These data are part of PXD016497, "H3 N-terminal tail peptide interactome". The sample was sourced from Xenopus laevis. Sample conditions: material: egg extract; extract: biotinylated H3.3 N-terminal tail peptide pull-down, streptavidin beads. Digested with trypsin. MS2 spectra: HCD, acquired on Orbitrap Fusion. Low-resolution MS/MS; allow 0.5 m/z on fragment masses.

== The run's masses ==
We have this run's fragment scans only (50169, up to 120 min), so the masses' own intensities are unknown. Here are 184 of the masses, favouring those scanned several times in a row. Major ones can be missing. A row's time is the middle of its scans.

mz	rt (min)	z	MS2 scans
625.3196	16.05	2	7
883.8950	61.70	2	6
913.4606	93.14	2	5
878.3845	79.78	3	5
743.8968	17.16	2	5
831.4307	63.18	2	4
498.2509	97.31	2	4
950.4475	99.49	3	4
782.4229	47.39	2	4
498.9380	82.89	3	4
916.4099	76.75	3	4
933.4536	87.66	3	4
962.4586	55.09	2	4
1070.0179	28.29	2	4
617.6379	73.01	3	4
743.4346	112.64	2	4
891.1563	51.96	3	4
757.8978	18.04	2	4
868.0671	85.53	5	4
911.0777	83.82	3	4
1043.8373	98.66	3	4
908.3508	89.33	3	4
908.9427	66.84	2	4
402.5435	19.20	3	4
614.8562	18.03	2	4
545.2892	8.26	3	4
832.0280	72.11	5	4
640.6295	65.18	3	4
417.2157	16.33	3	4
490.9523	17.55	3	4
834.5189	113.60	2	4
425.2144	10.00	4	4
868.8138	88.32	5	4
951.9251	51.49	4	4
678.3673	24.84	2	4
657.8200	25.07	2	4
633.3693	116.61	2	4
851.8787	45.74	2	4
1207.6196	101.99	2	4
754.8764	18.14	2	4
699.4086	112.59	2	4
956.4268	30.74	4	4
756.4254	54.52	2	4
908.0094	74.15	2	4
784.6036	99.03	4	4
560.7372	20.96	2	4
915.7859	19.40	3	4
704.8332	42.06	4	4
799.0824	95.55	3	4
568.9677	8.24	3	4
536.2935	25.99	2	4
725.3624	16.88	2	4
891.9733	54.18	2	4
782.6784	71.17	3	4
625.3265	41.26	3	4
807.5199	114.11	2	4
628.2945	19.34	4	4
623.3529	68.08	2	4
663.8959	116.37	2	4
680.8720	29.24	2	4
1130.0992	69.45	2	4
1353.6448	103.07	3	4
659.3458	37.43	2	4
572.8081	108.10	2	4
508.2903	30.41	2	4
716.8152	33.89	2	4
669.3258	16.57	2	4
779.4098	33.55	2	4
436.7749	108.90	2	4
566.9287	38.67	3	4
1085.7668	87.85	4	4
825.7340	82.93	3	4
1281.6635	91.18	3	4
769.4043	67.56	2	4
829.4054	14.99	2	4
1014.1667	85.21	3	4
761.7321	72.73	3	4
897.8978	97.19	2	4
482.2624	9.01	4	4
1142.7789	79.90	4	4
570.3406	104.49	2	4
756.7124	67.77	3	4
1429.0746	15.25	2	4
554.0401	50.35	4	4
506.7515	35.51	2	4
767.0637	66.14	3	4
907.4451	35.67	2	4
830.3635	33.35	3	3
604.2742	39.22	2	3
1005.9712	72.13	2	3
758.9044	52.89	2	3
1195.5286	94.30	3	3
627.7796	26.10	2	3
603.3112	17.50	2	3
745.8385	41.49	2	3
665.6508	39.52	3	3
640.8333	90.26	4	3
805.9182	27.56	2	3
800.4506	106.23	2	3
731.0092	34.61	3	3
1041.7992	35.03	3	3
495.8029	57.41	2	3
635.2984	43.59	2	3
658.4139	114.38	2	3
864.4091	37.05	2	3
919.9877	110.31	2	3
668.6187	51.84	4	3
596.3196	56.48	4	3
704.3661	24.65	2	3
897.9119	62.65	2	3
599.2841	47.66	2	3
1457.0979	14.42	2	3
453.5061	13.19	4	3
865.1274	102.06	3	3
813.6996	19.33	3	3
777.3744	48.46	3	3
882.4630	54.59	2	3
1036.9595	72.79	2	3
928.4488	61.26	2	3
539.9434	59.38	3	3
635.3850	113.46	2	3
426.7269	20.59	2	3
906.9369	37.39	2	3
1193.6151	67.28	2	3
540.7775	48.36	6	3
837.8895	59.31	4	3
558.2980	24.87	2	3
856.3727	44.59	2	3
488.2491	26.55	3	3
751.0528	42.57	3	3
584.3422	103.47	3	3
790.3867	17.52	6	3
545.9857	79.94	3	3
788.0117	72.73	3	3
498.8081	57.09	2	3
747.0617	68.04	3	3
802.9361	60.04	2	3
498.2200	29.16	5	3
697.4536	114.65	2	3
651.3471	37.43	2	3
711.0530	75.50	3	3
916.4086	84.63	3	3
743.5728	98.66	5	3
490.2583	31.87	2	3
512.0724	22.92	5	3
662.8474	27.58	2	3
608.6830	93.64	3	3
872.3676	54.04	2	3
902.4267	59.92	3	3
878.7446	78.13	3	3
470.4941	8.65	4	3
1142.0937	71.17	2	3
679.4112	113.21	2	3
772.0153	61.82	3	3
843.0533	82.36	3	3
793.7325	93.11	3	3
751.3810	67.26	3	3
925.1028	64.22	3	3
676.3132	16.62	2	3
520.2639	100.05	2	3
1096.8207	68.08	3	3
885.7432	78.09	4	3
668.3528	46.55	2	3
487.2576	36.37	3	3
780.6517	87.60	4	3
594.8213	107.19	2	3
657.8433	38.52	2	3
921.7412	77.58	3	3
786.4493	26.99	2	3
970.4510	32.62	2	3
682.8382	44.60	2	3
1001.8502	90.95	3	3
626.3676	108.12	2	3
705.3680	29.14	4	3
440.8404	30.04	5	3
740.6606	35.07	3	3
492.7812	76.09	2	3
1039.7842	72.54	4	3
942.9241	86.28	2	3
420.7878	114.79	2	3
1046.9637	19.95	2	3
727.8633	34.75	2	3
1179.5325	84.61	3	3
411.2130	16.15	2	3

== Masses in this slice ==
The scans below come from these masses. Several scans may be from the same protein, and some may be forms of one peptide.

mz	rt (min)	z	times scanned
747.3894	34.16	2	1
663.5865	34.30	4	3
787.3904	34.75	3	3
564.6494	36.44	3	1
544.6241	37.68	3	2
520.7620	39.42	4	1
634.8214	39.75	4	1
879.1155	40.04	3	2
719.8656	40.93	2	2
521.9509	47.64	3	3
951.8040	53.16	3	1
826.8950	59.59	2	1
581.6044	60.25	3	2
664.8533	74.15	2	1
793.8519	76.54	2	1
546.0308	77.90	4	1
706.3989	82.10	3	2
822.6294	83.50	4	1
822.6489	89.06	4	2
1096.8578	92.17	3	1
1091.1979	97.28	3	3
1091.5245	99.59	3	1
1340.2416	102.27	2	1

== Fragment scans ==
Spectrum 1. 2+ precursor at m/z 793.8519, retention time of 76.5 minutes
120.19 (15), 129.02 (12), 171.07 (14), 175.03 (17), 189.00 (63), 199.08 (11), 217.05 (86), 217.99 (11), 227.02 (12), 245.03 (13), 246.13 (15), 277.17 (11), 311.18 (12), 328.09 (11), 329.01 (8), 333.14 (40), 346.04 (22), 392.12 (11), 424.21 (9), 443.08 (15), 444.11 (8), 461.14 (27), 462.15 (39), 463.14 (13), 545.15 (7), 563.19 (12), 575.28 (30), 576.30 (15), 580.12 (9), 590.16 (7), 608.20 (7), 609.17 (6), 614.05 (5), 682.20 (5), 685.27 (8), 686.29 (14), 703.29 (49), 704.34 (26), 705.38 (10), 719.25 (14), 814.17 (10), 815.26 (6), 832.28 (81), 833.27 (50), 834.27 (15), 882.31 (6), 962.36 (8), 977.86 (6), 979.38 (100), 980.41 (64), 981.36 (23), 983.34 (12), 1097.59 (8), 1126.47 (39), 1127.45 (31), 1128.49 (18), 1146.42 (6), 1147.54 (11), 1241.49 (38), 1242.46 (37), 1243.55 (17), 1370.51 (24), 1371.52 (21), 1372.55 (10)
Peak assignments: y1+ +R = 175.03, y2+ +A = 246.13, y3+ +S = 333.14, y4+ +E = 462.15, y5+ +L = 575.28, y6+ +Q = 703.29, y7+ +E = 832.28, y8+ +F = 979.38, y9+ +F = 1126.47, y10+ +D = 1241.49, y11+ +E = 1370.51, b2+ +SE = 217.05, b3+ +E = 346.04, b4+ +D = 461.14, b5+ +F = 608.20, y6-H2O+ = 685.27, y6-NH3+ = 686.29, y8-NH3+ = 962.36, b2-H2O+ = 199.08, b3-H2O+ = 328.09, b4-H2O+ = 443.08, b5-H2O+ = 590.16, a2+ = 189.00, a5+ = 580.12, y4+ 13C = 463.14, y5+ 13C = 576.30, y6+ 13C = 704.34, y7+ 13C = 833.27, y8+ 13C = 980.41, y9+ 13C = 1127.45, y10+ 13C = 1242.46, y11+ 13C = 1371.52
Rank 1: SEEDFFEQLESAR (0.99)
Protein: Methylcrotonoyl-CoA carboxylase subunit alpha, mitochondrial (mccc1.S, Q6GMB7)

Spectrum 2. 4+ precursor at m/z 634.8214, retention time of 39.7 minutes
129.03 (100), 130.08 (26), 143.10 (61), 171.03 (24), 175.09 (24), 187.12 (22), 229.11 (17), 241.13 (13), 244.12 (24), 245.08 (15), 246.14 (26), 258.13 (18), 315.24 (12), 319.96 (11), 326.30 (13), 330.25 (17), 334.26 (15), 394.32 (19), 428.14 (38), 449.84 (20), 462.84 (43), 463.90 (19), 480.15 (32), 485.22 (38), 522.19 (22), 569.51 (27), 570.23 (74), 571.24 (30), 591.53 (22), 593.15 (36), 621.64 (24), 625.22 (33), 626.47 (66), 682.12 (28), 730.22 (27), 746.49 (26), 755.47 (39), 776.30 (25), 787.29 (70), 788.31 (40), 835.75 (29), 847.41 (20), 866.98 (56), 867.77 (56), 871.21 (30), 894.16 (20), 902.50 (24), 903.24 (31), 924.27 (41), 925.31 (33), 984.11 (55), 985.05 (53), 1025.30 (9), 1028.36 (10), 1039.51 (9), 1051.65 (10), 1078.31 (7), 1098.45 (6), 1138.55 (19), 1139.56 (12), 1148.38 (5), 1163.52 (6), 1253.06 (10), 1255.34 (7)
Peak assignments: y1+ +R = 175.09, y2+ +A = 246.14, y4+ +FE = 522.19, y5+ +A = 593.15, y6+ +H = 730.22, y7+ +G = 787.29, y7++ = 394.32, y8+ +H = 924.27, y8++ = 462.84, y10+ +TL = 1138.55, y11++ +I = 626.47, y13++ +EE = 755.47, y17++ = 984.11, b2+ +AA = 143.10, b6+ = 570.23, b7++ +P = 334.26, y13-H2O++ = 746.49, b5++ or y2-NH3+ = 229.11, b6+ 13C = 571.24, y7+ 13C = 788.31, y10+ 13C = 1139.56
Rank 1: AAGEKIPMTQEEITLHGHAFEAR (0.99)
Protein: Methylcrotonoyl-CoA carboxylase subunit alpha, mitochondrial (mccc1.S, Q6GMB7)

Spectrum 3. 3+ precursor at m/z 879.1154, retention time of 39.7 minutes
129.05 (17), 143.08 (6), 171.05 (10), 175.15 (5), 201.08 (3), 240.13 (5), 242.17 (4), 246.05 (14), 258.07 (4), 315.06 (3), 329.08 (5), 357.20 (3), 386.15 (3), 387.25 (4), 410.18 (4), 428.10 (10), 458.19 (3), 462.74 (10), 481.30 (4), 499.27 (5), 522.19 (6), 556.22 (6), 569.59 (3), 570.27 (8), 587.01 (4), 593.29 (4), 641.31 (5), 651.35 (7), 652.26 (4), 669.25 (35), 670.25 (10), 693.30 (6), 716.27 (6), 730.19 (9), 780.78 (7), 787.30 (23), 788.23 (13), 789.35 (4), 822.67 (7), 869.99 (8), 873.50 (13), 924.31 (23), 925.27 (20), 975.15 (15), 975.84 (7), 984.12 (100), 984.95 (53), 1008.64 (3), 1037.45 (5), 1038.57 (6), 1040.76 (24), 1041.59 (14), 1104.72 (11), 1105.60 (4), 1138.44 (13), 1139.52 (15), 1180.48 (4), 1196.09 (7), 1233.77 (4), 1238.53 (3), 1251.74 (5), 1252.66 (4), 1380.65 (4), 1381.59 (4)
Against scan 2, the neutral mass is about 99.07 Da heavier. Shared peaks include that scan's y4+, y5+, y6+, y7+, y8+, y8++, y10+ and y17++. Moved by the same mass: that scan's b2+ to 242.17 (b3+ here), b6+ to 669.25 (b7+ here).
Peak assignments: y1+ +R = 175.15, y2+ +A = 246.05, y4+ +FE = 522.19, y5+ +A = 593.29, y6+ +H = 730.19, y7+ +G = 787.30, y8+ +H = 924.31, y8++ = 462.74, y9+ +L = 1037.45, y10+ +T = 1138.44, y10++ = 570.27, y12+ +EI = 1380.65, y15++ +TQE = 869.99, y17++ +PM = 984.12, y18++ +I = 1040.76, y19++ +K = 1104.72, b2+ +VA = 171.05, b3+ +A = 242.17, b5+ +GE = 428.10, b6+ +K = 556.22, b7+ +I = 669.25, y17-H2O++ = 975.15, b5-H2O+ = 410.18, b7-H2O+ = 651.35, b12-NH3+ = 1238.53, a2+ = 143.08, a7+ = 641.31, b7+ 13C = 670.25, y7+ 13C = 788.23
Rank 1: VAAGEKIPMTQEEITLHGHAFEAR (0.99)
Protein: Methylcrotonoyl-CoA carboxylase subunit alpha, mitochondrial (mccc1.S, Q6GMB7)

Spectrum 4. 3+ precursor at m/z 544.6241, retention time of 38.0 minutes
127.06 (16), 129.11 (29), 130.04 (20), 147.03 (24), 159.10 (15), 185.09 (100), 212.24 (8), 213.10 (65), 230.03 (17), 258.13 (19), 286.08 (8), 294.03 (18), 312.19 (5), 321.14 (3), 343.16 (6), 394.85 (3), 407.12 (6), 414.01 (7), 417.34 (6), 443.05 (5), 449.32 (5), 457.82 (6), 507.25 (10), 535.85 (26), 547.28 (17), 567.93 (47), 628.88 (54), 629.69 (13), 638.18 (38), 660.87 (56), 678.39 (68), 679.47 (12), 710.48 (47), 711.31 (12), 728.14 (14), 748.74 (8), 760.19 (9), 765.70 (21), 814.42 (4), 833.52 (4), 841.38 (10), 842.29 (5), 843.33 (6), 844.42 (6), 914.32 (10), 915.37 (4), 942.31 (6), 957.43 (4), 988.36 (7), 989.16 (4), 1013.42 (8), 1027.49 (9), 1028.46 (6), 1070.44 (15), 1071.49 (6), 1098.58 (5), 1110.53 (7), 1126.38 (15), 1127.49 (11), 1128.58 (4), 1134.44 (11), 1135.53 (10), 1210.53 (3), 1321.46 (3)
Peak assignments: y1+ +K = 147.03, y2+ +M[Oxidation] = 294.03, y3+ +L = 407.12, y7+ = 833.52, y7++ = 417.34, y10+ +GED = 1134.44, y10++ = 567.93, y11++ +W = 660.87, y12++ +V = 710.48, y13++ +V = 760.19, y13+++ = 507.25, b2+ +LV = 213.10, b3+ +V = 312.19, y1-H2O+ = 129.11, a2+ = 185.09, W immonium = 159.10, y10+ 13C = 1135.53
Rank 1: LVVWGEDRQAALM[Oxidation]K (0.99)
Protein: Methylcrotonoyl-CoA carboxylase subunit alpha, mitochondrial (mccc1.S, Q6GMB7)

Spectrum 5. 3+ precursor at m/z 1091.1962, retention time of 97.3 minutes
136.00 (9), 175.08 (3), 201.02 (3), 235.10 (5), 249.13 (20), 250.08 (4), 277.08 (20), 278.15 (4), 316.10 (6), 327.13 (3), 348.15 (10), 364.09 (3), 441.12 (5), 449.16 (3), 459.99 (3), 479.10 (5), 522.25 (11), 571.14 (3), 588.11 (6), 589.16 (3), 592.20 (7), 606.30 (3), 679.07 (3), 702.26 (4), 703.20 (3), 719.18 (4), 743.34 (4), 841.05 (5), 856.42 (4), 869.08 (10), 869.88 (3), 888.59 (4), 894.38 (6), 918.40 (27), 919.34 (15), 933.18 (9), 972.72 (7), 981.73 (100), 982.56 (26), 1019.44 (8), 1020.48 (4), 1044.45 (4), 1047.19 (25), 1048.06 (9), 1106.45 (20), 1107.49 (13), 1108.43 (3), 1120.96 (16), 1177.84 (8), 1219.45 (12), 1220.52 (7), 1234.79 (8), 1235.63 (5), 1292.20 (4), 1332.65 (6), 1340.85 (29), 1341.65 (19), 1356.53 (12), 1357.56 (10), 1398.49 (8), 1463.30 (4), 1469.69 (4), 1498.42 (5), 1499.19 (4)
Peak assignments: y1+ +R = 175.08, y4+ +VFT = 522.25, y8+ = 918.40, y9+ +T = 1019.44, y10+ +S = 1106.45, y11+ +L = 1219.45, y12+ +H = 1356.53, y13+ +L = 1469.69, y16++ +GPL = 869.08, y18++ +GA = 933.18, y19++ +P = 981.73, y20++ +M = 1047.19, y21++ +F = 1120.96, y23++ +NN = 1234.79, y24++ +D = 1292.20, y25++ +P = 1340.85, y26++ +D = 1398.49, b2+ +IY = 277.08, b3+ +A = 348.15, b5+ +ED = 592.20, a2+ = 249.13, a4+ = 449.16, Y immonium = 136.00, y8+ 13C = 919.34, y9+ 13C = 1020.48, y10+ 13C = 1107.49, y11+ 13C = 1220.52, y12+ 13C = 1357.56
Rank 1: IYAEDPDNNFMPGAGPLLHLSTPPSDVFTR (0.99)
Protein: Methylcrotonoyl-CoA carboxylase subunit alpha, mitochondrial (mccc1.S, Q6GMB7)

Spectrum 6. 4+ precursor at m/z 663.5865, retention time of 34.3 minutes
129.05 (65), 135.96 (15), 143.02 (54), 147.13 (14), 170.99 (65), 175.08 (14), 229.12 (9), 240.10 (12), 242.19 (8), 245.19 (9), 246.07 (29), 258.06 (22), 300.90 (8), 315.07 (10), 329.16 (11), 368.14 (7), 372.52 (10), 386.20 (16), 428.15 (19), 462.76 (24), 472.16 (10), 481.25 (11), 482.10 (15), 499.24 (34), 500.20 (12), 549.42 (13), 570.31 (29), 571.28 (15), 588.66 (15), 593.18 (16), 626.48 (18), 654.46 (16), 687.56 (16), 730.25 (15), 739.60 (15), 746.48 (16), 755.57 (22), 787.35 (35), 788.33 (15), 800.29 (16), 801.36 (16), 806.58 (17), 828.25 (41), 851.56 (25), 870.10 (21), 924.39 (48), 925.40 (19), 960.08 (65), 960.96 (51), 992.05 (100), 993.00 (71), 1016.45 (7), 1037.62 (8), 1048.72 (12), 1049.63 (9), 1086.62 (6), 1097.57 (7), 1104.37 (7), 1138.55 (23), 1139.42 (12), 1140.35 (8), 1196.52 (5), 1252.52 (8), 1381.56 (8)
Relative to scan 3, the neutral mass is about 15.99 Da heavier. Recurring here: scan 3's y5+, y6+, y7+, y8+, y8++, y9+, y10+ and y15++. Shifted by that mass, divided by the ion's charge: scan 3's y17++ to 992.05, y18++ to 1048.72.
Peak assignments: y1+ +R = 175.08, y2+ +A = 246.07, y5+ +AFE = 593.18, y6+ +H = 730.25, y7+ +G = 787.35, y8+ +H = 924.39, y8++ = 462.76, y9+ +L = 1037.62, y10+ +T = 1138.55, y11++ +I = 626.48, y13++ +EE = 755.57, y15++ +TQ = 870.10, y17++ +PM[Oxidation] = 992.05, y18++ +I = 1048.72, y23+++ = 851.56, b2+ +VA = 170.99, b3+ +A = 242.19, b5+ +GE = 428.15, y2-NH3+ = 229.12, y13-H2O++ = 746.48, y21-H2O++ = 1196.52, a2+ = 143.02, y7+ 13C = 788.33, y8+ 13C = 925.40, y10+ 13C = 1139.42
Rank 1: VAAGEKIPM[Oxidation]TQEEITLHGHAFEAR (0.99)
Protein: Methylcrotonoyl-CoA carboxylase subunit alpha, mitochondrial (mccc1.S, Q6GMB7)

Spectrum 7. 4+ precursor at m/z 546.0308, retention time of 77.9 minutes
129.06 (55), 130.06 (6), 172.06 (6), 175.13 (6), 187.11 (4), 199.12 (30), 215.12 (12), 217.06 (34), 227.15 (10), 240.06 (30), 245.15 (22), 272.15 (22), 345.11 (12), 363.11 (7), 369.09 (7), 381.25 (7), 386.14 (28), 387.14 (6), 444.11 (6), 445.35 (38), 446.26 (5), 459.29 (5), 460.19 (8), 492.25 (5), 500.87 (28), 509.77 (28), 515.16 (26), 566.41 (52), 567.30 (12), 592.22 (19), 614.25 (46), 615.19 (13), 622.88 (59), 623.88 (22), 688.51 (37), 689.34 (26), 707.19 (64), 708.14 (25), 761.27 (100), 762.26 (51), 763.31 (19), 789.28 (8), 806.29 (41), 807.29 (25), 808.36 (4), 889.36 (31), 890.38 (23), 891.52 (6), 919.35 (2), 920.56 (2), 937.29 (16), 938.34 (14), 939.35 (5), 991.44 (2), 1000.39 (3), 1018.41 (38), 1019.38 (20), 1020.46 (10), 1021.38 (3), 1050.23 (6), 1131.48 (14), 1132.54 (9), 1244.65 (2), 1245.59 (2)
Peak assignments: y1+ +R = 175.13, y2+ +P = 272.15, y3+ +N = 386.14, y4+ +E = 515.16, y5+ +V = 614.25, y6+ +F = 761.27, y6++ = 381.25, y7+ +K = 889.36, y7++ = 445.35, y8+ +E = 1018.41, y8++ = 509.77, y9+ +I = 1131.48, y9++ = 566.41, y10+ +L = 1244.65, y10++ = 622.88, y11++ +M = 688.51, y12+++ +V = 492.25, b3+ +KSF = 363.11, b5+ +ND = 592.22, b6+ +D = 707.19, b7+ +V = 806.29, b8+ +M = 937.29, y3-NH3+ = 369.09, y8-H2O+ = 1000.39, b3-H2O+ = 345.11, b7-NH3+ = 789.28, b8-H2O+ = 919.35, b4-NH3+ or b8-H2O++ = 460.19, y3+ 13C = 387.14, y5+ 13C = 615.19, b6+ 13C = 708.14, y6+ 13C = 762.26, b7+ 13C = 807.29, y7+ 13C = 890.38, y8+ 13C = 1019.38, y9+ 13C = 1132.54, y10+ 13C = 1245.59
Rank 1: KSFNDDVMLIEKFVENPR (0.99)
Protein: Methylcrotonoyl-CoA carboxylase subunit alpha, mitochondrial (mccc1.S, Q6GMB7)

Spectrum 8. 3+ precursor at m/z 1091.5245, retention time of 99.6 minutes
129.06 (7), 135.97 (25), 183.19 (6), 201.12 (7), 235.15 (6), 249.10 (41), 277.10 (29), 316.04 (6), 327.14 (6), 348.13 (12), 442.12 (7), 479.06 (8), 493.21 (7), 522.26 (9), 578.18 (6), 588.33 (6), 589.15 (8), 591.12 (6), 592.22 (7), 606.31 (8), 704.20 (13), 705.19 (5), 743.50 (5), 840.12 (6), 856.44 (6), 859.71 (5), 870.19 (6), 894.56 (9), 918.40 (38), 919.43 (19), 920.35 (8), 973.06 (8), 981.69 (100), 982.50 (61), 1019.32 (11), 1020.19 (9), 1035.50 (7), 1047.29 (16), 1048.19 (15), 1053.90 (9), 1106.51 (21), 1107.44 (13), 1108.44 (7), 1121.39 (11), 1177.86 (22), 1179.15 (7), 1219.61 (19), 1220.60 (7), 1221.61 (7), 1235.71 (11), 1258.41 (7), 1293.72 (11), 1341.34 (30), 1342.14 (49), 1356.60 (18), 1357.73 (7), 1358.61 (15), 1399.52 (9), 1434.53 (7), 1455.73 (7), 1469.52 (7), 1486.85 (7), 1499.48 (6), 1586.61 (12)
Against scan 5, this peptide measures about 0.98 Da heavier. Recurring here: scan 5's y8+, y9+, y10+, y11+, y12+, y19++, y20++ and y25++.
Peak assignments: y4+ = 522.26, y8+ = 918.40, y9+ +T = 1019.32, y10+ +S = 1106.51, y11+ +L = 1219.61, y12+ +H = 1356.60, y19++ = 981.69, y20++ +M = 1047.29, y25++ = 1341.34, y25+++ = 894.56, y29+++ = 1053.90, b2+ +IY = 277.10, b3+ +A = 348.13, b5+ +ED = 592.22, a2+ = 249.10, y22++ or b22++ = 1177.86, Y immonium = 135.97, y8+ 13C = 919.43, y9+ 13C = 1020.19, y10+ 13C = 1107.44, y11+ 13C = 1220.60, y12+ 13C = 1357.73
Rank 1: IYAEDPDN[Deamidated]NFMPGAGPLLHLSTPPSDVFTR (0.85) or IYAEDPDNN[Deamidated]FMPGAGPLLHLSTPPSDVFTR (0.10)
Protein: Methylcrotonoyl-CoA carboxylase subunit alpha, mitochondrial (mccc1.S, Q6GMB7)

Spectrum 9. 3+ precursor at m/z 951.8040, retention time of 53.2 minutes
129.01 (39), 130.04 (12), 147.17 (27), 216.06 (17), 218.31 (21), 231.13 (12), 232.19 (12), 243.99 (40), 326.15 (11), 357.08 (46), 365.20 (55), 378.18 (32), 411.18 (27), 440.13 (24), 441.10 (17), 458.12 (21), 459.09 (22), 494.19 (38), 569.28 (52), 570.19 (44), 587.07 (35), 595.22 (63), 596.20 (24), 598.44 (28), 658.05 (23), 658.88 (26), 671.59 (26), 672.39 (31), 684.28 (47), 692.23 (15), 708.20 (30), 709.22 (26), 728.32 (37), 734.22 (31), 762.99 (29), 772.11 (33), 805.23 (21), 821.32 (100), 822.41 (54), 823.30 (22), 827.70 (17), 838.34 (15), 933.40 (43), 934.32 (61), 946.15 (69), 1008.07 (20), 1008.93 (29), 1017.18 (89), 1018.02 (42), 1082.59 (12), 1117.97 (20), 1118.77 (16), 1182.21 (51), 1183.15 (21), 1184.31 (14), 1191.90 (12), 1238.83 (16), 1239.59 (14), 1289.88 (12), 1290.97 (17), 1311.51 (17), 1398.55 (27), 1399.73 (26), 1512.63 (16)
Peak assignments: y3+ +CKK = 378.18, y7+ = 838.34, y11+ = 1311.51, y12+ +S = 1398.55, y18++ = 1017.18, b2+ +RS = 243.99, b7+ = 684.28, b8+ +H = 821.32, b8++ = 411.18, b12++ = 598.44, b13++ +F = 671.59, b14++ +L = 728.32, b15++ +S = 772.11, b19++ = 1008.93, b21++ +FA = 1117.97, b22++ +E = 1182.21, b23++ +L = 1238.83, b24++ +C = 1289.88, b15-H2O++ = 762.99, a2+ = 216.06, a1+ or y1-H2O+ = 129.01, b8+ 13C = 822.41, y12+ 13C = 1399.73
Rank 1: RSGAQAIHPGYGFLSENTEFAELCKK (0.99)
Protein: Methylcrotonoyl-CoA carboxylase subunit alpha, mitochondrial (mccc1.S, Q6GMB7)

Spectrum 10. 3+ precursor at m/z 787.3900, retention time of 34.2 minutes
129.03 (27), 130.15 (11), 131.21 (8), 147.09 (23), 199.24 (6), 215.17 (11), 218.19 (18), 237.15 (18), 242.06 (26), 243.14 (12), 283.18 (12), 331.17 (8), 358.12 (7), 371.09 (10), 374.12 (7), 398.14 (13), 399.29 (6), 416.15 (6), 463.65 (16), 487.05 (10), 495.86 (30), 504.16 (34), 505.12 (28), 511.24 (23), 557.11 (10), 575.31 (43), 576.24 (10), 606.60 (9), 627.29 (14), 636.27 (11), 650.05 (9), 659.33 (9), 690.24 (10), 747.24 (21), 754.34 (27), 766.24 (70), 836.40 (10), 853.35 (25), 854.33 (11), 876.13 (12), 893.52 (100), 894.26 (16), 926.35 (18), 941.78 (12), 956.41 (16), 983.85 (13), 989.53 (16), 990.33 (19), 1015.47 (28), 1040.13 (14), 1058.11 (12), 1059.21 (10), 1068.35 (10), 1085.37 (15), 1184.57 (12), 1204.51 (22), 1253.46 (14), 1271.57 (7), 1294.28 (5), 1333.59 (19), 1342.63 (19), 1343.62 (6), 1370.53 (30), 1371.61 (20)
Peak assignments: y1+ +K = 147.09, y2+ +A = 218.19, y3+ +I = 331.17, y5+ +PM[Oxidation] = 575.31, y6+ +D = 690.24, y7+ +Y = 853.35, y8+ +H = 990.33, y8++ = 495.86, b9+ = 956.41, b10+ +E = 1085.37, b11+ +V = 1184.57, b12+ +S = 1271.57, b12++ = 636.27, b13+ +V = 1370.53, b14++ +H = 754.34, b16++ +YD = 893.52, b17++ +P = 941.78, b18++ +M[Oxidation] = 1015.47, y1-H2O+ = 129.03, b12-H2O++ = 627.29, a2+ = 215.17, b15++ or y7-NH3+ = 836.40, y5+ 13C = 576.24, y7+ 13C = 854.33, b13+ 13C = 1371.61
Rank 1: IETGVRQGDEVSVHYDPM[Oxidation]IAK (0.99)
Protein: Methylcrotonoyl-CoA carboxylase subunit alpha, mitochondrial (mccc1.S, Q6GMB7)

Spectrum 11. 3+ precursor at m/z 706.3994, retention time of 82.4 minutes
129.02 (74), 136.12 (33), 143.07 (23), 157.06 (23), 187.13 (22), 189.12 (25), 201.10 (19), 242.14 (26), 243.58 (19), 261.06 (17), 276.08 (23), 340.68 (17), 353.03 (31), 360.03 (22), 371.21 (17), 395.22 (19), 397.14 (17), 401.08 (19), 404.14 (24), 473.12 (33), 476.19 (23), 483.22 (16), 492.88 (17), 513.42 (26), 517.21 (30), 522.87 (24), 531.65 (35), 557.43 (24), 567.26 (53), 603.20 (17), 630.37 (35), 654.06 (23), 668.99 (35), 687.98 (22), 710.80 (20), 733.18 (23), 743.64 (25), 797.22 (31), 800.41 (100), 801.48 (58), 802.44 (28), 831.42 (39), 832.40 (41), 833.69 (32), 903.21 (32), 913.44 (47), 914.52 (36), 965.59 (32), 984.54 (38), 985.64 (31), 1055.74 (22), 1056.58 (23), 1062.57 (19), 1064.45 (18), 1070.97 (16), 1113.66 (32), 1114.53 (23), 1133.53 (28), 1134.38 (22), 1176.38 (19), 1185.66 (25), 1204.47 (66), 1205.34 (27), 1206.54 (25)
Peak assignments: y2+ +EK = 276.08, y3+ +K = 404.14, y4+ +L = 517.21, y5+ +I = 630.37, y7+ +GL = 800.41, y8+ +L = 913.44, y9+ +A = 984.54, y9++ = 492.88, y11+++ +QA = 395.22, b2+ +ST = 189.12, b7+ = 831.42, b9++ +CQ = 531.65, b10+ +A = 1133.53, b10++ = 567.26, b11+ +A = 1204.47, b11++ = 603.20, b13++ +LG = 687.98, y1-H2O+ = 129.02, b9-H2O++ = 522.87, y7+ 13C = 801.48, b10+ 13C = 1134.38, b11+ 13C = 1205.34
Rank 1: STPREFLCQAALGLILKEK (0.99)
Protein: Methylcrotonoyl-CoA carboxylase subunit alpha, mitochondrial (mccc1.S, Q6GMB7)

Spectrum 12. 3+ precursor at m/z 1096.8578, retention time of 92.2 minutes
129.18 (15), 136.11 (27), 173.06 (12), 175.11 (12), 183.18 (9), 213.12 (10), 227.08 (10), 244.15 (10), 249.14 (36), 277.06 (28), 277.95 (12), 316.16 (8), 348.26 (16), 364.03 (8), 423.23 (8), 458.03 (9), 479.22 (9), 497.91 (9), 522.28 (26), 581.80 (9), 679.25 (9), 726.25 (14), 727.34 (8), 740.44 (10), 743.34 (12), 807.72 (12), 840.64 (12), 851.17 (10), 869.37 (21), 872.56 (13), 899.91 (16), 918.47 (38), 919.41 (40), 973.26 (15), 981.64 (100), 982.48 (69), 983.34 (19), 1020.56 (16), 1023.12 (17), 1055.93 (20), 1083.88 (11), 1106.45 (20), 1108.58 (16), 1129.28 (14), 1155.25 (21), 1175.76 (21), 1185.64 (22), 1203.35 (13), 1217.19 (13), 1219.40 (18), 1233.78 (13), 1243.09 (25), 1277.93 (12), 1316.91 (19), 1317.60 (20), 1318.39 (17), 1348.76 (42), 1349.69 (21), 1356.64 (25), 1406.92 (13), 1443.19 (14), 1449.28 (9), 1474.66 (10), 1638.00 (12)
Relative to scan 8, this peptide measures about 16.00 Da heavier. Shared peaks include scan 8's b2+, b3+, y4+, y8+, y10+, y12+ and y19++. Moved by the same mass, divided by the ion's charge: that scan's y25+++ to 899.91.
Peak assignments: y1+ +R = 175.11, y3+ +FT = 423.23, y4+ +V = 522.28, y8+ = 918.47, y10+ +ST = 1106.45, y12+ +HL = 1356.64, y15++ +PLL = 840.64, y16++ +G = 869.37, y19++ +PGA = 981.64, y22++ +NFM[Oxidation] = 1185.64, y23++ +N[Deamidated] = 1243.09, y25++ +PD = 1348.76, y25+++ = 899.91, y26++ +D = 1406.92, b2+ +IY = 277.06, b3+ +A = 348.26, b8+ = 919.41, b25-H2O++ = 1317.60, a2+ = 249.14, Y immonium = 136.11
Rank 1: IYAEDPDN[Deamidated]NFM[Oxidation]PGAGPLLHLSTPPSDVFTR (0.80) or IYAEDPDNN[Deamidated]FM[Oxidation]PGAGPLLHLSTPPSDVFTR (0.05)
Protein: Methylcrotonoyl-CoA carboxylase subunit alpha, mitochondrial (mccc1.S, Q6GMB7)

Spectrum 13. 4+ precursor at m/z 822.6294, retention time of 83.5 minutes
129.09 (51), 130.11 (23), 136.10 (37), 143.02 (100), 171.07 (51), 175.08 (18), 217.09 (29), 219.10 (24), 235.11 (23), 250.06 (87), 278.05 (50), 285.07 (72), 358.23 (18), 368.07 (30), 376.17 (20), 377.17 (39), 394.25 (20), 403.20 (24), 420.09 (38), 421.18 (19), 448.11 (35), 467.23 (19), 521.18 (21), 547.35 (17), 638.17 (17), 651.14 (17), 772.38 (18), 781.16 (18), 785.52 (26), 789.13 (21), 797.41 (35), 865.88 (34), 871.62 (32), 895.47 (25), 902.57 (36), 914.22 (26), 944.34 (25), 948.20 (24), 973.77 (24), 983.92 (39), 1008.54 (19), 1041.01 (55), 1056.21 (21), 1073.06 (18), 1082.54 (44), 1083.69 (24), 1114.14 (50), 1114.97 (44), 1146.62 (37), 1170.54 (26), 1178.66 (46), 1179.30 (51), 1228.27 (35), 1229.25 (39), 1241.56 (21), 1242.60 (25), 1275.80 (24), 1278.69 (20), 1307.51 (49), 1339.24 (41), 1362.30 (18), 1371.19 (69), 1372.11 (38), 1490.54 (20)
Peak assignments: y1+ +R = 175.08, y4+ +MNT = 521.18, y6+ +M[Oxidation]E = 797.41, y7+ +F = 944.34, y15++ = 983.92, y17++ +FI = 1114.14, y18++ +E = 1178.66, y19++ +V = 1228.27, y20++ +T = 1278.69, y21++ +G = 1307.51, y22+++ +A = 895.47, y23++ +G = 1371.19, y27+++ = 1073.06, b2+ +AV = 171.07, b3+ +N = 285.07, b4+ +Y = 448.11, b5+ +V = 547.35, y23-H2O++ = 1362.30, b19-H2O++ = 1008.54, a2+ = 143.02, Y immonium = 136.10
Rank 1: AVNYVGAGTVEFIMDSKHNFYFM[Oxidation]EMNTR (0.75) or AVNYVGAGTVEFIMDSKHNFYFMEM[Oxidation]NTR (0.20)
Protein: Methylcrotonoyl-CoA carboxylase subunit alpha, mitochondrial (mccc1.S, Q6GMB7)

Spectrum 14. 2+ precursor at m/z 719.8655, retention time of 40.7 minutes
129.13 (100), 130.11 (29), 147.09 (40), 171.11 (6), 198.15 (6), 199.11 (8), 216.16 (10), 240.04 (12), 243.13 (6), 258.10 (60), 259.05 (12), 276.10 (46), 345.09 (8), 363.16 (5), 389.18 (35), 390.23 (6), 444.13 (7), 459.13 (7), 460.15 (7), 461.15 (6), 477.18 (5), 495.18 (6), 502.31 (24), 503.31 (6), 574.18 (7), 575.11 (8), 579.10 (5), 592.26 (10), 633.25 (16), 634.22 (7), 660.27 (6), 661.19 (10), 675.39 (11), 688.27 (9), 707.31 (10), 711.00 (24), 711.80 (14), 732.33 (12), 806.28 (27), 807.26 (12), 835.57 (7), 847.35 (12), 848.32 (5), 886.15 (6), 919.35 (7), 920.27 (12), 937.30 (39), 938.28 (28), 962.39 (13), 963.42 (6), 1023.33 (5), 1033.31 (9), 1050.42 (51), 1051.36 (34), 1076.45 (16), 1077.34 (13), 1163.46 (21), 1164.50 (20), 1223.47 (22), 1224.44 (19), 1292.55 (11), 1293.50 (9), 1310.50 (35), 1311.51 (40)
Compared with scan 7, this peptide measures about 742.38 Da lighter. Recurring here: that scan's b3+, b5+, b6+, b7+ and b8+. Shifted by that mass: scan 7's y7+ to 147.09 (y1+ here), y8+ to 276.10 (y2+ here), y9+ to 389.18 (y3+ here), y10+ to 502.31 (y4+ here).
Peak assignments: y1+ +K = 147.09, y2+ +E = 276.10, y3+ +I = 389.18, y4+ +L = 502.31, y5+ +M = 633.25, y6+ +V = 732.33, y7+ +D = 847.35, y8+ +D = 962.39, y9+ +N = 1076.45, y10+ +F = 1223.47, y11+ +S = 1310.50, b2+ +KS = 216.16, b3+ +F = 363.16, b4+ +N = 477.18, b5+ +D = 592.26, b6+ +D = 707.31, b7+ +V = 806.28, b8+ +M = 937.30, b9+ +L = 1050.42, b10+ +I = 1163.46, b11+ +E = 1292.55, y1-H2O+ = 129.13, y2-H2O+ = 258.10, b2-H2O+ = 198.15, b2-NH3+ = 199.11, b3-H2O+ = 345.09, b4-H2O+ = 459.13, b4-NH3+ = 460.15, b5-H2O+ = 574.18, b5-NH3+ = 575.11, b8-H2O+ = 919.35, b8-NH3+ = 920.27, b9-NH3+ = 1033.31, precursor-H2O++ = 711.00, y3+ 13C = 390.23, y4+ 13C = 503.31, y5+ 13C = 634.22, b7+ 13C = 807.26, y7+ 13C = 848.32, b8+ 13C = 938.28, y8+ 13C = 963.42, b9+ 13C = 1051.36, y9+ 13C = 1077.34, b10+ 13C = 1164.50, y10+ 13C = 1224.44
Rank 1: KSFNDDVMLIEK (0.99)
Protein: Methylcrotonoyl-CoA carboxylase subunit alpha, mitochondrial (mccc1.S, Q6GMB7)

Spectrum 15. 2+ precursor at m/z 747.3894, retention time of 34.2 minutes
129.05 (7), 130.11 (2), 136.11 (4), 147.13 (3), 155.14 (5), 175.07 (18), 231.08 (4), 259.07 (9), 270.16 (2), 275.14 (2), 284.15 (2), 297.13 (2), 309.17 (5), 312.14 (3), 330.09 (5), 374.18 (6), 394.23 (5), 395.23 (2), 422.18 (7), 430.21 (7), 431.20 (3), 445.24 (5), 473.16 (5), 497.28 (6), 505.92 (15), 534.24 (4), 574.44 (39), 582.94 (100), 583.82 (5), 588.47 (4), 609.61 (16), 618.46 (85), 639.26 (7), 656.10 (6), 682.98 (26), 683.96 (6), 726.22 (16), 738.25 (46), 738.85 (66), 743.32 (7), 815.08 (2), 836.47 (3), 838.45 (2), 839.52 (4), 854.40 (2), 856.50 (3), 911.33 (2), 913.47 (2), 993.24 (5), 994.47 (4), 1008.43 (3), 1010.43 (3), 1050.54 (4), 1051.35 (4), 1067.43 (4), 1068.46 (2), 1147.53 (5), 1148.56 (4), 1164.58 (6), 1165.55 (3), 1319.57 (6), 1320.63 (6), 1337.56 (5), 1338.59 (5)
Peak assignments: y1+ +R = 175.07, y3+ +VR = 430.21, y6+ +SPE = 743.32, y7+ +I = 856.50, y8+ +G = 913.47, y9+ +P = 1010.43, y9++ = 505.92, y10+ +G = 1067.43, y10++ = 534.24, y11+ +P = 1164.58, y11++ = 582.94, y12++ +A = 618.46, y13++ +E = 682.98, b2+ +EE = 259.07, b3+ +A = 330.09, b13+ = 1319.57, y5-NH3+ = 639.26, y6-NH3+ = 726.22, y10-NH3+ = 1050.54, y11-NH3+ = 1147.53, y12-H2O++ = 609.61, b3-H2O+ = 312.14, a2+ = 231.08, precursor-H2O++ = 738.25, y10+ 13C = 1068.46, y11-NH3+ 13C = 1148.56, y11+ 13C = 1165.55, b13+ 13C = 1320.63
Rank 1: EEAPGPGISPEVRR (0.99)
Protein: Methylcrotonoyl-CoA carboxylase subunit alpha, mitochondrial (mccc1.S, Q6GMB7)

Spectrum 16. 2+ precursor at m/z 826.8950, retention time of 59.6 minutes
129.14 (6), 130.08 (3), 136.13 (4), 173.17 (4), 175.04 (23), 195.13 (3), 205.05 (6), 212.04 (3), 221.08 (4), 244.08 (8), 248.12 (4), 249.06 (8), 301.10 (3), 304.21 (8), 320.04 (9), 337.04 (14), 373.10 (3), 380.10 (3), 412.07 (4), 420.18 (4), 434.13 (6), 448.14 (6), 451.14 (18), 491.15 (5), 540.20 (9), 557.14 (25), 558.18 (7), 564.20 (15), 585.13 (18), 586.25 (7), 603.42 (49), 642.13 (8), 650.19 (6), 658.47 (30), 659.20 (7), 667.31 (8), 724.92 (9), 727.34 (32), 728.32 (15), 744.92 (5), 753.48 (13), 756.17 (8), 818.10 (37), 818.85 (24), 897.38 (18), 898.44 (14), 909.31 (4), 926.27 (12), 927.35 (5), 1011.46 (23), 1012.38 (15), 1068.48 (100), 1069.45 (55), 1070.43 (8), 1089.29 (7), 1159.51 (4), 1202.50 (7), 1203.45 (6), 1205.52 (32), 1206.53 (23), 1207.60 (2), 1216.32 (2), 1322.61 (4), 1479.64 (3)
Peak assignments: y1+ +R = 175.04, y2+ +E = 304.21, y3+ +F = 451.14, y4+ +L = 564.20, y5+ +Y = 727.34, y7+ +AV = 897.38, y8+ +N = 1011.46, y9+ +G = 1068.48, y10+ +H = 1205.52, y10++ = 603.42, y11++ +Q = 667.31, y12++ +D = 724.92, y13++ +G = 753.48, b2+ +FG = 205.05, b3+ +D = 320.04, b4+ +Q = 448.14, b5+ +H = 585.13, b6+ +G = 642.13, b7+ +N = 756.17, b9+ +AV = 926.27, b10+ +Y = 1089.29, b11+ +L = 1202.50, y3-NH3+ = 434.13, y11-H2O++ = 658.47, b9-NH3+ = 909.31, a4+ = 420.18, a5+ = 557.14, precursor-H2O++ = 818.10, Y immonium = 136.13, b5+ 13C = 586.25, y5+ 13C = 728.32, b9+ 13C = 927.35, y8+ 13C = 1012.38, y9+ 13C = 1069.45, b11+ 13C = 1203.45, y10+ 13C = 1206.53
Rank 1: FGDQHGNAVYLFER (0.99)
Protein: Methylcrotonoyl-CoA carboxylase subunit alpha, mitochondrial (mccc1.S, Q6GMB7)

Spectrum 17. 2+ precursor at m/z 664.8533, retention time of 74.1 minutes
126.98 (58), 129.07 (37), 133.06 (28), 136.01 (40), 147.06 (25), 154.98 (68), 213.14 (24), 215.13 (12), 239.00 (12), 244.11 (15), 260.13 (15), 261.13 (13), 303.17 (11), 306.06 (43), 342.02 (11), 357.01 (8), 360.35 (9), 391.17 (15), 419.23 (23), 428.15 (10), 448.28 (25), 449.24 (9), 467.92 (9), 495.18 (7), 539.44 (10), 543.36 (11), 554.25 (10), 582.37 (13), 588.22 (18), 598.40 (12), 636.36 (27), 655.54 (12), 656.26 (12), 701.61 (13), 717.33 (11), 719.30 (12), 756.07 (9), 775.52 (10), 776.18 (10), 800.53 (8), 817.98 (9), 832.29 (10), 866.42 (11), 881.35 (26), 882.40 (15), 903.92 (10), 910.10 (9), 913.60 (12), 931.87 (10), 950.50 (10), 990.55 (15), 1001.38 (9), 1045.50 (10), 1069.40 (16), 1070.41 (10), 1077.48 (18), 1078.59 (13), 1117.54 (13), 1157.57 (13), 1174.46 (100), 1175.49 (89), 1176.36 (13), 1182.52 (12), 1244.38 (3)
Peak assignments: y1+ +K = 147.06, y2+ +I = 260.13, y4+ +MG = 448.28, y6+ +RD = 719.30, y6++ = 360.35, y7+ +I = 832.29, y9+ +SA = 990.55, y10+ +S = 1077.48, y10++ = 539.44, y11+ +P = 1174.46, y12++ +P = 636.36, b2+ +GP = 154.98, b9+ = 881.35, b11+ +MG = 1069.40, b12+ +I = 1182.52, y1-H2O+ = 129.07, a2+ = 126.98, y4+ 13C = 449.24, b9+ 13C = 882.40, b11+ 13C = 1070.41, y10+ 13C = 1078.59, y11+ 13C = 1175.49
Rank 1: GPPSSAIRDMGIK (0.99)
Protein: Methylcrotonoyl-CoA carboxylase subunit alpha, mitochondrial (mccc1.S, Q6GMB7)

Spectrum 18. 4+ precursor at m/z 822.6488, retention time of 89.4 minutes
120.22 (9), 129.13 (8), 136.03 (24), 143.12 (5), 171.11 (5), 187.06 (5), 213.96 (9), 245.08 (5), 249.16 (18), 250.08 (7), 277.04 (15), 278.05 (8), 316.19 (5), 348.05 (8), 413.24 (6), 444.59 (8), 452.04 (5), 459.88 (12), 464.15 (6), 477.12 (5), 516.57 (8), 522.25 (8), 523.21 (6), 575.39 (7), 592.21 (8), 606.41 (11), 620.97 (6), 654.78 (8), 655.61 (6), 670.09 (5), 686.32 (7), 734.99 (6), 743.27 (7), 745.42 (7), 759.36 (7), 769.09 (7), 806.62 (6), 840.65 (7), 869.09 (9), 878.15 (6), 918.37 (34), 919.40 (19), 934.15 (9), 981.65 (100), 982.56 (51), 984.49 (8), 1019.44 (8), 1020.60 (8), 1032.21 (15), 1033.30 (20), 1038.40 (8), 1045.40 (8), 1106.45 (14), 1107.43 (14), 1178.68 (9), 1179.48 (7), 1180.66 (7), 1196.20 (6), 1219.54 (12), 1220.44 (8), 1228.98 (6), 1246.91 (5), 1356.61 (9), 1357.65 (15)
Against scan 5, the neutral mass is about 16.00 Da heavier. Recurring here: scan 5's y4+, y8+, y9+, y10+, y11+, y12+, y16++ and y19++.
Peak assignments: y4+ = 522.25, y8+ = 918.37, y9+ +T = 1019.44, y10+ +S = 1106.45, y11+ +L = 1219.54, y12+ +H = 1356.61, y15++ +PLL = 840.65, y16++ +G = 869.09, y19++ +PGA = 981.65, b2+ +IY = 277.04, b3+ +A = 348.05, b4+ +E = 477.12, b5+ +D = 592.21, b9+ = 1032.21, a2+ = 249.16, y8++ or b8++ = 459.88, Y immonium = 136.03, y8+ 13C = 919.40, y11+ 13C = 1220.44
Rank 1: IYAEDPDNNFM[Oxidation]PGAGPLLHLSTPPSDVFTR (0.99)
Protein: Methylcrotonoyl-CoA carboxylase subunit alpha, mitochondrial (mccc1.S, Q6GMB7)

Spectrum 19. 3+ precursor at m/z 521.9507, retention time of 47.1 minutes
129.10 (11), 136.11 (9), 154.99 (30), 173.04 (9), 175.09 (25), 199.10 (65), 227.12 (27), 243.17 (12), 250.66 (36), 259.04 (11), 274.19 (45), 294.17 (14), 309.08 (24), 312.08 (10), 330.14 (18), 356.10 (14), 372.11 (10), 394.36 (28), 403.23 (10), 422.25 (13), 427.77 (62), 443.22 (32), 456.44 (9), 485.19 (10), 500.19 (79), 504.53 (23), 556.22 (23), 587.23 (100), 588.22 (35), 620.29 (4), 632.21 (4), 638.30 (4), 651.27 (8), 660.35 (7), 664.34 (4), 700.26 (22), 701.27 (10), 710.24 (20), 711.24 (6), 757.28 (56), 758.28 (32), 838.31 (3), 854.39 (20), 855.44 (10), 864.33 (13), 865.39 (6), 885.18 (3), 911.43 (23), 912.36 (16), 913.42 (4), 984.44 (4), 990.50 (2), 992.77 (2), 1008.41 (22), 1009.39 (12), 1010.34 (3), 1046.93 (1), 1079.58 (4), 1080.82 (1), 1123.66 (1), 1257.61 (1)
Peak assignments: y1+ +R = 175.09, y2+ +V = 274.19, y3+ +E = 403.23, y4+ +P = 500.19, y4++ = 250.66, y5+ +S = 587.23, y5++ = 294.17, y6+ +I = 700.26, y7+ +G = 757.28, y8+ +P = 854.39, y8++ = 427.77, y9+ +G = 911.43, y9++ = 456.44, y10+ +P = 1008.41, y10++ = 504.53, y11+ +A = 1079.58, b2+ +II = 227.12, b3+ +E = 356.10, b4+ +E = 485.19, b4++ = 243.17, b5+ +A = 556.22, b7+ +PG = 710.24, b9+ +PG = 864.33, y13-H2O++ = 660.35, a2+ = 199.10, y5+ 13C = 588.22, y6+ 13C = 701.27, b7+ 13C = 711.24, y7+ 13C = 758.28, y8+ 13C = 855.44, b9+ 13C = 865.39, y9+ 13C = 912.36, y10+ 13C = 1009.39
Rank 1: IIEEAPGPGISPEVR (0.99)
Protein: Methylcrotonoyl-CoA carboxylase subunit alpha, mitochondrial (mccc1.S, Q6GMB7)

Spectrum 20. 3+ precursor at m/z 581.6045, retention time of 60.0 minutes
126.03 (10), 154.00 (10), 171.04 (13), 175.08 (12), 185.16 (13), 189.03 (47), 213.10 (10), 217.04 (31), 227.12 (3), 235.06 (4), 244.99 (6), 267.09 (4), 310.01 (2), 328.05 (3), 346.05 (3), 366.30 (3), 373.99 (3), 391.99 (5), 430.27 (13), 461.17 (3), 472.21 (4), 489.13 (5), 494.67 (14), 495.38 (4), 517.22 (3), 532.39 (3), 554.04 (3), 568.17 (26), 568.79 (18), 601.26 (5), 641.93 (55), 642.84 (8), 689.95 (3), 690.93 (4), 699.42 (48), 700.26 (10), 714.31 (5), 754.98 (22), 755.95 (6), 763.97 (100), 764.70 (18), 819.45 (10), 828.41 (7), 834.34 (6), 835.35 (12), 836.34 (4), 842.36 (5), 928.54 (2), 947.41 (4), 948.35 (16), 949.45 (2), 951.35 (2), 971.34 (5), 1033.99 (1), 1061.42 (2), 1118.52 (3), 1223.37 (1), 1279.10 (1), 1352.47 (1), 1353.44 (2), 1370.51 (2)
Relative to scan 1, the neutral mass is about 156.10 Da heavier. Recurring here: scan 1's b2+, b3+, b4+ and y1+. Moved by the same mass: that scan's y3+ to 489.13 (y4+ here).
Peak assignments: y1+ +R = 175.08, y4+ +SAR = 489.13, y6++ +LE = 366.30, y7++ +Q = 430.27, y8++ +E = 494.67, y9++ +F = 568.17, y10++ +F = 641.93, y11++ +D = 699.42, y12++ +E = 763.97, y13++ +E = 828.41, b2+ +SE = 217.04, b3+ +E = 346.05, b4+ +D = 461.17, y4-NH3+ = 472.21, y5-NH3+ = 601.26, y6-NH3+ = 714.31, y7-NH3+ = 842.36, y9-NH3+ = 1118.52, y13-H2O++ = 819.45, b3-H2O+ = 328.05, a2+ = 189.03, y12-H2O++ or b6+ = 754.98
Rank 1: SEEDFFEQLESARR (0.99)
Protein: Methylcrotonoyl-CoA carboxylase subunit alpha, mitochondrial (mccc1.S, Q6GMB7)

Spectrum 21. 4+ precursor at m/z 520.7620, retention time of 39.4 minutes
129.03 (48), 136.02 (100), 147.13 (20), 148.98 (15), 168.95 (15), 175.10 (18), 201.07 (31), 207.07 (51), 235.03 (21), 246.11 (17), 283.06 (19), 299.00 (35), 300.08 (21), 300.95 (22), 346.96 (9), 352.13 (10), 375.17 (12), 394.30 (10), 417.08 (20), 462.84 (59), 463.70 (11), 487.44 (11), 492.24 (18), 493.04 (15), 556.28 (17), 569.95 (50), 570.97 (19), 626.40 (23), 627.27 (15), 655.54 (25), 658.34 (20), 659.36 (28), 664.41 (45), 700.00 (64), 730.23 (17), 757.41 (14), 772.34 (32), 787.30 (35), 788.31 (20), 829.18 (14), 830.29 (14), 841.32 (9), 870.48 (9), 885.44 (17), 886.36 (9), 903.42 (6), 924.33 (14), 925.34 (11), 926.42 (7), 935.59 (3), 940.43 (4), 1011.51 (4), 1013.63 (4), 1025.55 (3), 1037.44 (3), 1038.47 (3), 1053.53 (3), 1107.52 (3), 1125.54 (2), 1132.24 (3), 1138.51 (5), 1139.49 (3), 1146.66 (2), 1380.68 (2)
Against scan 2, the neutral mass is about 456.24 Da lighter. The peaks in common include scan 2's y1+, y2+, y6+, y7+, y7++, y8+, y8++ and y11++.
Peak assignments: y1+ +R = 175.10, y2+ +A = 246.11, y3+ +E = 375.17, y6+ +HAF = 730.23, y7+ +G = 787.30, y7++ = 394.30, y8+ +H = 924.33, y8++ = 462.84, y9+ +L = 1037.44, y10++ +T = 569.95, y11++ +I = 626.40, y12+ +E = 1380.68, y16++ = 935.59, b6+ = 700.00, b7+ +E = 829.18, y7+ 13C = 788.31, y8+ 13C = 925.34
Rank 1: IPMTQEEITLHGHAFEAR (0.99)
Protein: Methylcrotonoyl-CoA carboxylase subunit alpha, mitochondrial (mccc1.S, Q6GMB7)

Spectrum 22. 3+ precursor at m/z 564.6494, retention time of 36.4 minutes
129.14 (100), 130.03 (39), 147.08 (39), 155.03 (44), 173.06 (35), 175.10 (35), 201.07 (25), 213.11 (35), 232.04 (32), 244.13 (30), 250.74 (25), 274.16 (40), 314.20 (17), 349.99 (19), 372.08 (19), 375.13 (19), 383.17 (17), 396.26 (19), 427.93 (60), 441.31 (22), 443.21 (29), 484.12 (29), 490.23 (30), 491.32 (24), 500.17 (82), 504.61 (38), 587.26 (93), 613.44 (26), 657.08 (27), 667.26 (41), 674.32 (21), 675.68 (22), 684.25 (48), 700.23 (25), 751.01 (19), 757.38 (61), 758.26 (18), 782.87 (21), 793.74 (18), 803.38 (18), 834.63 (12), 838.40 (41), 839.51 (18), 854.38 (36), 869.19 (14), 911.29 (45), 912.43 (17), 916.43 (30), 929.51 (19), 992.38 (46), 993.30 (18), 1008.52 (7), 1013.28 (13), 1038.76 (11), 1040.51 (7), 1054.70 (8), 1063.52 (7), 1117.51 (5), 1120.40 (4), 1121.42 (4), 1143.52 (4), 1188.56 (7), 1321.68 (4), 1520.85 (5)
Compared with scan 19, this peptide measures about 128.10 Da heavier. Recurring here: that scan's y5+, y6+, y7+, y8+, y8++, y9+, y10+ and y10++. Moved by the same mass: scan 19's b3+ to 484.12 (b4+ here), b4+ to 613.44 (b5+ here), b5+ to 684.25 (b6+ here), b7+ to 838.40 (b8+ here), b9+ to 992.38 (b10+ here).
Peak assignments: y1+ +R = 175.10, y2+ +V = 274.16, y4+ +PE = 500.17, y4++ = 250.74, y5+ +S = 587.26, y6+ +I = 700.23, y7+ +G = 757.38, y8+ +P = 854.38, y8++ = 427.93, y9+ +G = 911.29, y10+ +P = 1008.52, y10++ = 504.61, y15++ = 782.87, b4+ = 484.12, b5+ +E = 613.44, b6+ +A = 684.25, b8+ +PG = 838.40, b10+ +PG = 992.38, b6-NH3+ = 667.26, y7+ 13C = 758.26, b8+ 13C = 839.51, y9+ 13C = 912.43, b10+ 13C = 993.30
Rank 1: KIIEEAPGPGISPEVR (0.99)
Protein: Methylcrotonoyl-CoA carboxylase subunit alpha, mitochondrial (mccc1.S, Q6GMB7)

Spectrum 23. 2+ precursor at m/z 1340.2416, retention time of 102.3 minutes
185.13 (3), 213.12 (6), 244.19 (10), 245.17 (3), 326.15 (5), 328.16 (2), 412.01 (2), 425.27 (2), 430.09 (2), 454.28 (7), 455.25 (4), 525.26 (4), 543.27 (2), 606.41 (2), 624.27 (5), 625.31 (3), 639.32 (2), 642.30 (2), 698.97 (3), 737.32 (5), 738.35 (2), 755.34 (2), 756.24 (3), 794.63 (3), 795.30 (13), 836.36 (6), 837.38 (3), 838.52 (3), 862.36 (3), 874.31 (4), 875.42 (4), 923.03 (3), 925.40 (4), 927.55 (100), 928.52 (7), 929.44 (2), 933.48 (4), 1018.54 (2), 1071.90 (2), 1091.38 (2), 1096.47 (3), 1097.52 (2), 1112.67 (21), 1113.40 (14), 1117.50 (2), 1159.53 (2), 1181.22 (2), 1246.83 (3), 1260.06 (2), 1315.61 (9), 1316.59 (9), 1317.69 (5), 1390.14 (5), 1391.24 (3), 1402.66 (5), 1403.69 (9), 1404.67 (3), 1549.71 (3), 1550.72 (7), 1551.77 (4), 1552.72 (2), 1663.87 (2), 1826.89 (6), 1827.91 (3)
Peak assignments: y2+ +PK = 244.19, y4+ +PI = 454.28, y6+ +GI = 624.27, y8+ +HL = 874.31, y13+ = 1315.61, y14+ +S = 1402.66, y15+ +F = 1549.71, b2+ +LV = 213.12, b3+ +I = 326.15, b4+ +V = 425.27, b7+ +DNT = 755.34, y9-H2O+ = 927.55, b8-H2O+ = 836.36, b10-H2O+ = 1112.67, a2+ = 185.13, b10-NH3+ or b21++ = 1113.40, y13+ 13C = 1316.59
Rank 1: LVIVDNTVYLFSPEGSAHLGIPIPK (0.99)
Protein: a variant or close relative of Methylcrotonoyl-CoA carboxylase subunit alpha, mitochondrial (mccc1.S, Q6GMB7)

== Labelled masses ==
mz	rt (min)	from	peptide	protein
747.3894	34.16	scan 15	EEAPGPGISPEVRR	mccc1.S
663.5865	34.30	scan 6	VAAGEKIPM[Oxidation]TQEEITLHGHAFEAR	mccc1.S
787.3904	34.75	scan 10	IETGVRQGDEVSVHYDPM[Oxidation]IAK	mccc1.S
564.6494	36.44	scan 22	KIIEEAPGPGISPEVR	mccc1.S
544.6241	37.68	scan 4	LVVWGEDRQAALM[Oxidation]K	mccc1.S
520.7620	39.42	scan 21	IPMTQEEITLHGHAFEAR	mccc1.S
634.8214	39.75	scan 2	AAGEKIPMTQEEITLHGHAFEAR	mccc1.S
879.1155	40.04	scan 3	VAAGEKIPMTQEEITLHGHAFEAR	mccc1.S
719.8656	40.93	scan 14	KSFNDDVMLIEK	mccc1.S
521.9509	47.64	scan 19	IIEEAPGPGISPEVR	mccc1.S
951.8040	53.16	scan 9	RSGAQAIHPGYGFLSENTEFAELCKK	mccc1.S
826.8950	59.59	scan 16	FGDQHGNAVYLFER	mccc1.S
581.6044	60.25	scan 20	SEEDFFEQLESARR	mccc1.S
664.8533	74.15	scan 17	GPPSSAIRDMGIK	mccc1.S
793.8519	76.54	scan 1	SEEDFFEQLESAR	mccc1.S
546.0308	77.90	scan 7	KSFNDDVMLIEKFVENPR	mccc1.S
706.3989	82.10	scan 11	STPREFLCQAALGLILKEK	mccc1.S
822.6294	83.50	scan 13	AVNYVGAGTVEFIMDSKHNFYFM[Oxidation]EMNTR (site uncertain)	mccc1.S
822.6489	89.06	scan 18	IYAEDPDNNFM[Oxidation]PGAGPLLHLSTPPSDVFTR	mccc1.S
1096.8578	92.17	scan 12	IYAEDPDN[Deamidated]NFM[Oxidation]PGAGPLLHLSTPPSDVFTR (site uncertain)	mccc1.S
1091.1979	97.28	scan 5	IYAEDPDNNFMPGAGPLLHLSTPPSDVFTR	mccc1.S
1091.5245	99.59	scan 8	IYAEDPDN[Deamidated]NFMPGAGPLLHLSTPPSDVFTR (site uncertain)	mccc1.S
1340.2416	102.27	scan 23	LVIVDNTVYLFSPEGSAHLGIPIPK	a variant or close relative of mccc1.S

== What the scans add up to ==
- Scans 1, 2, 3, 4, 5, 6, 7, 8, 9, 10, 11, 12, 13, 14, 15, 16, 17, 18, 19, 20, 21, 22 and 23: 19 peptides of Methylcrotonoyl-CoA carboxylase subunit alpha, mitochondrial (mccc1.S, Q6GMB7) or of its close relatives.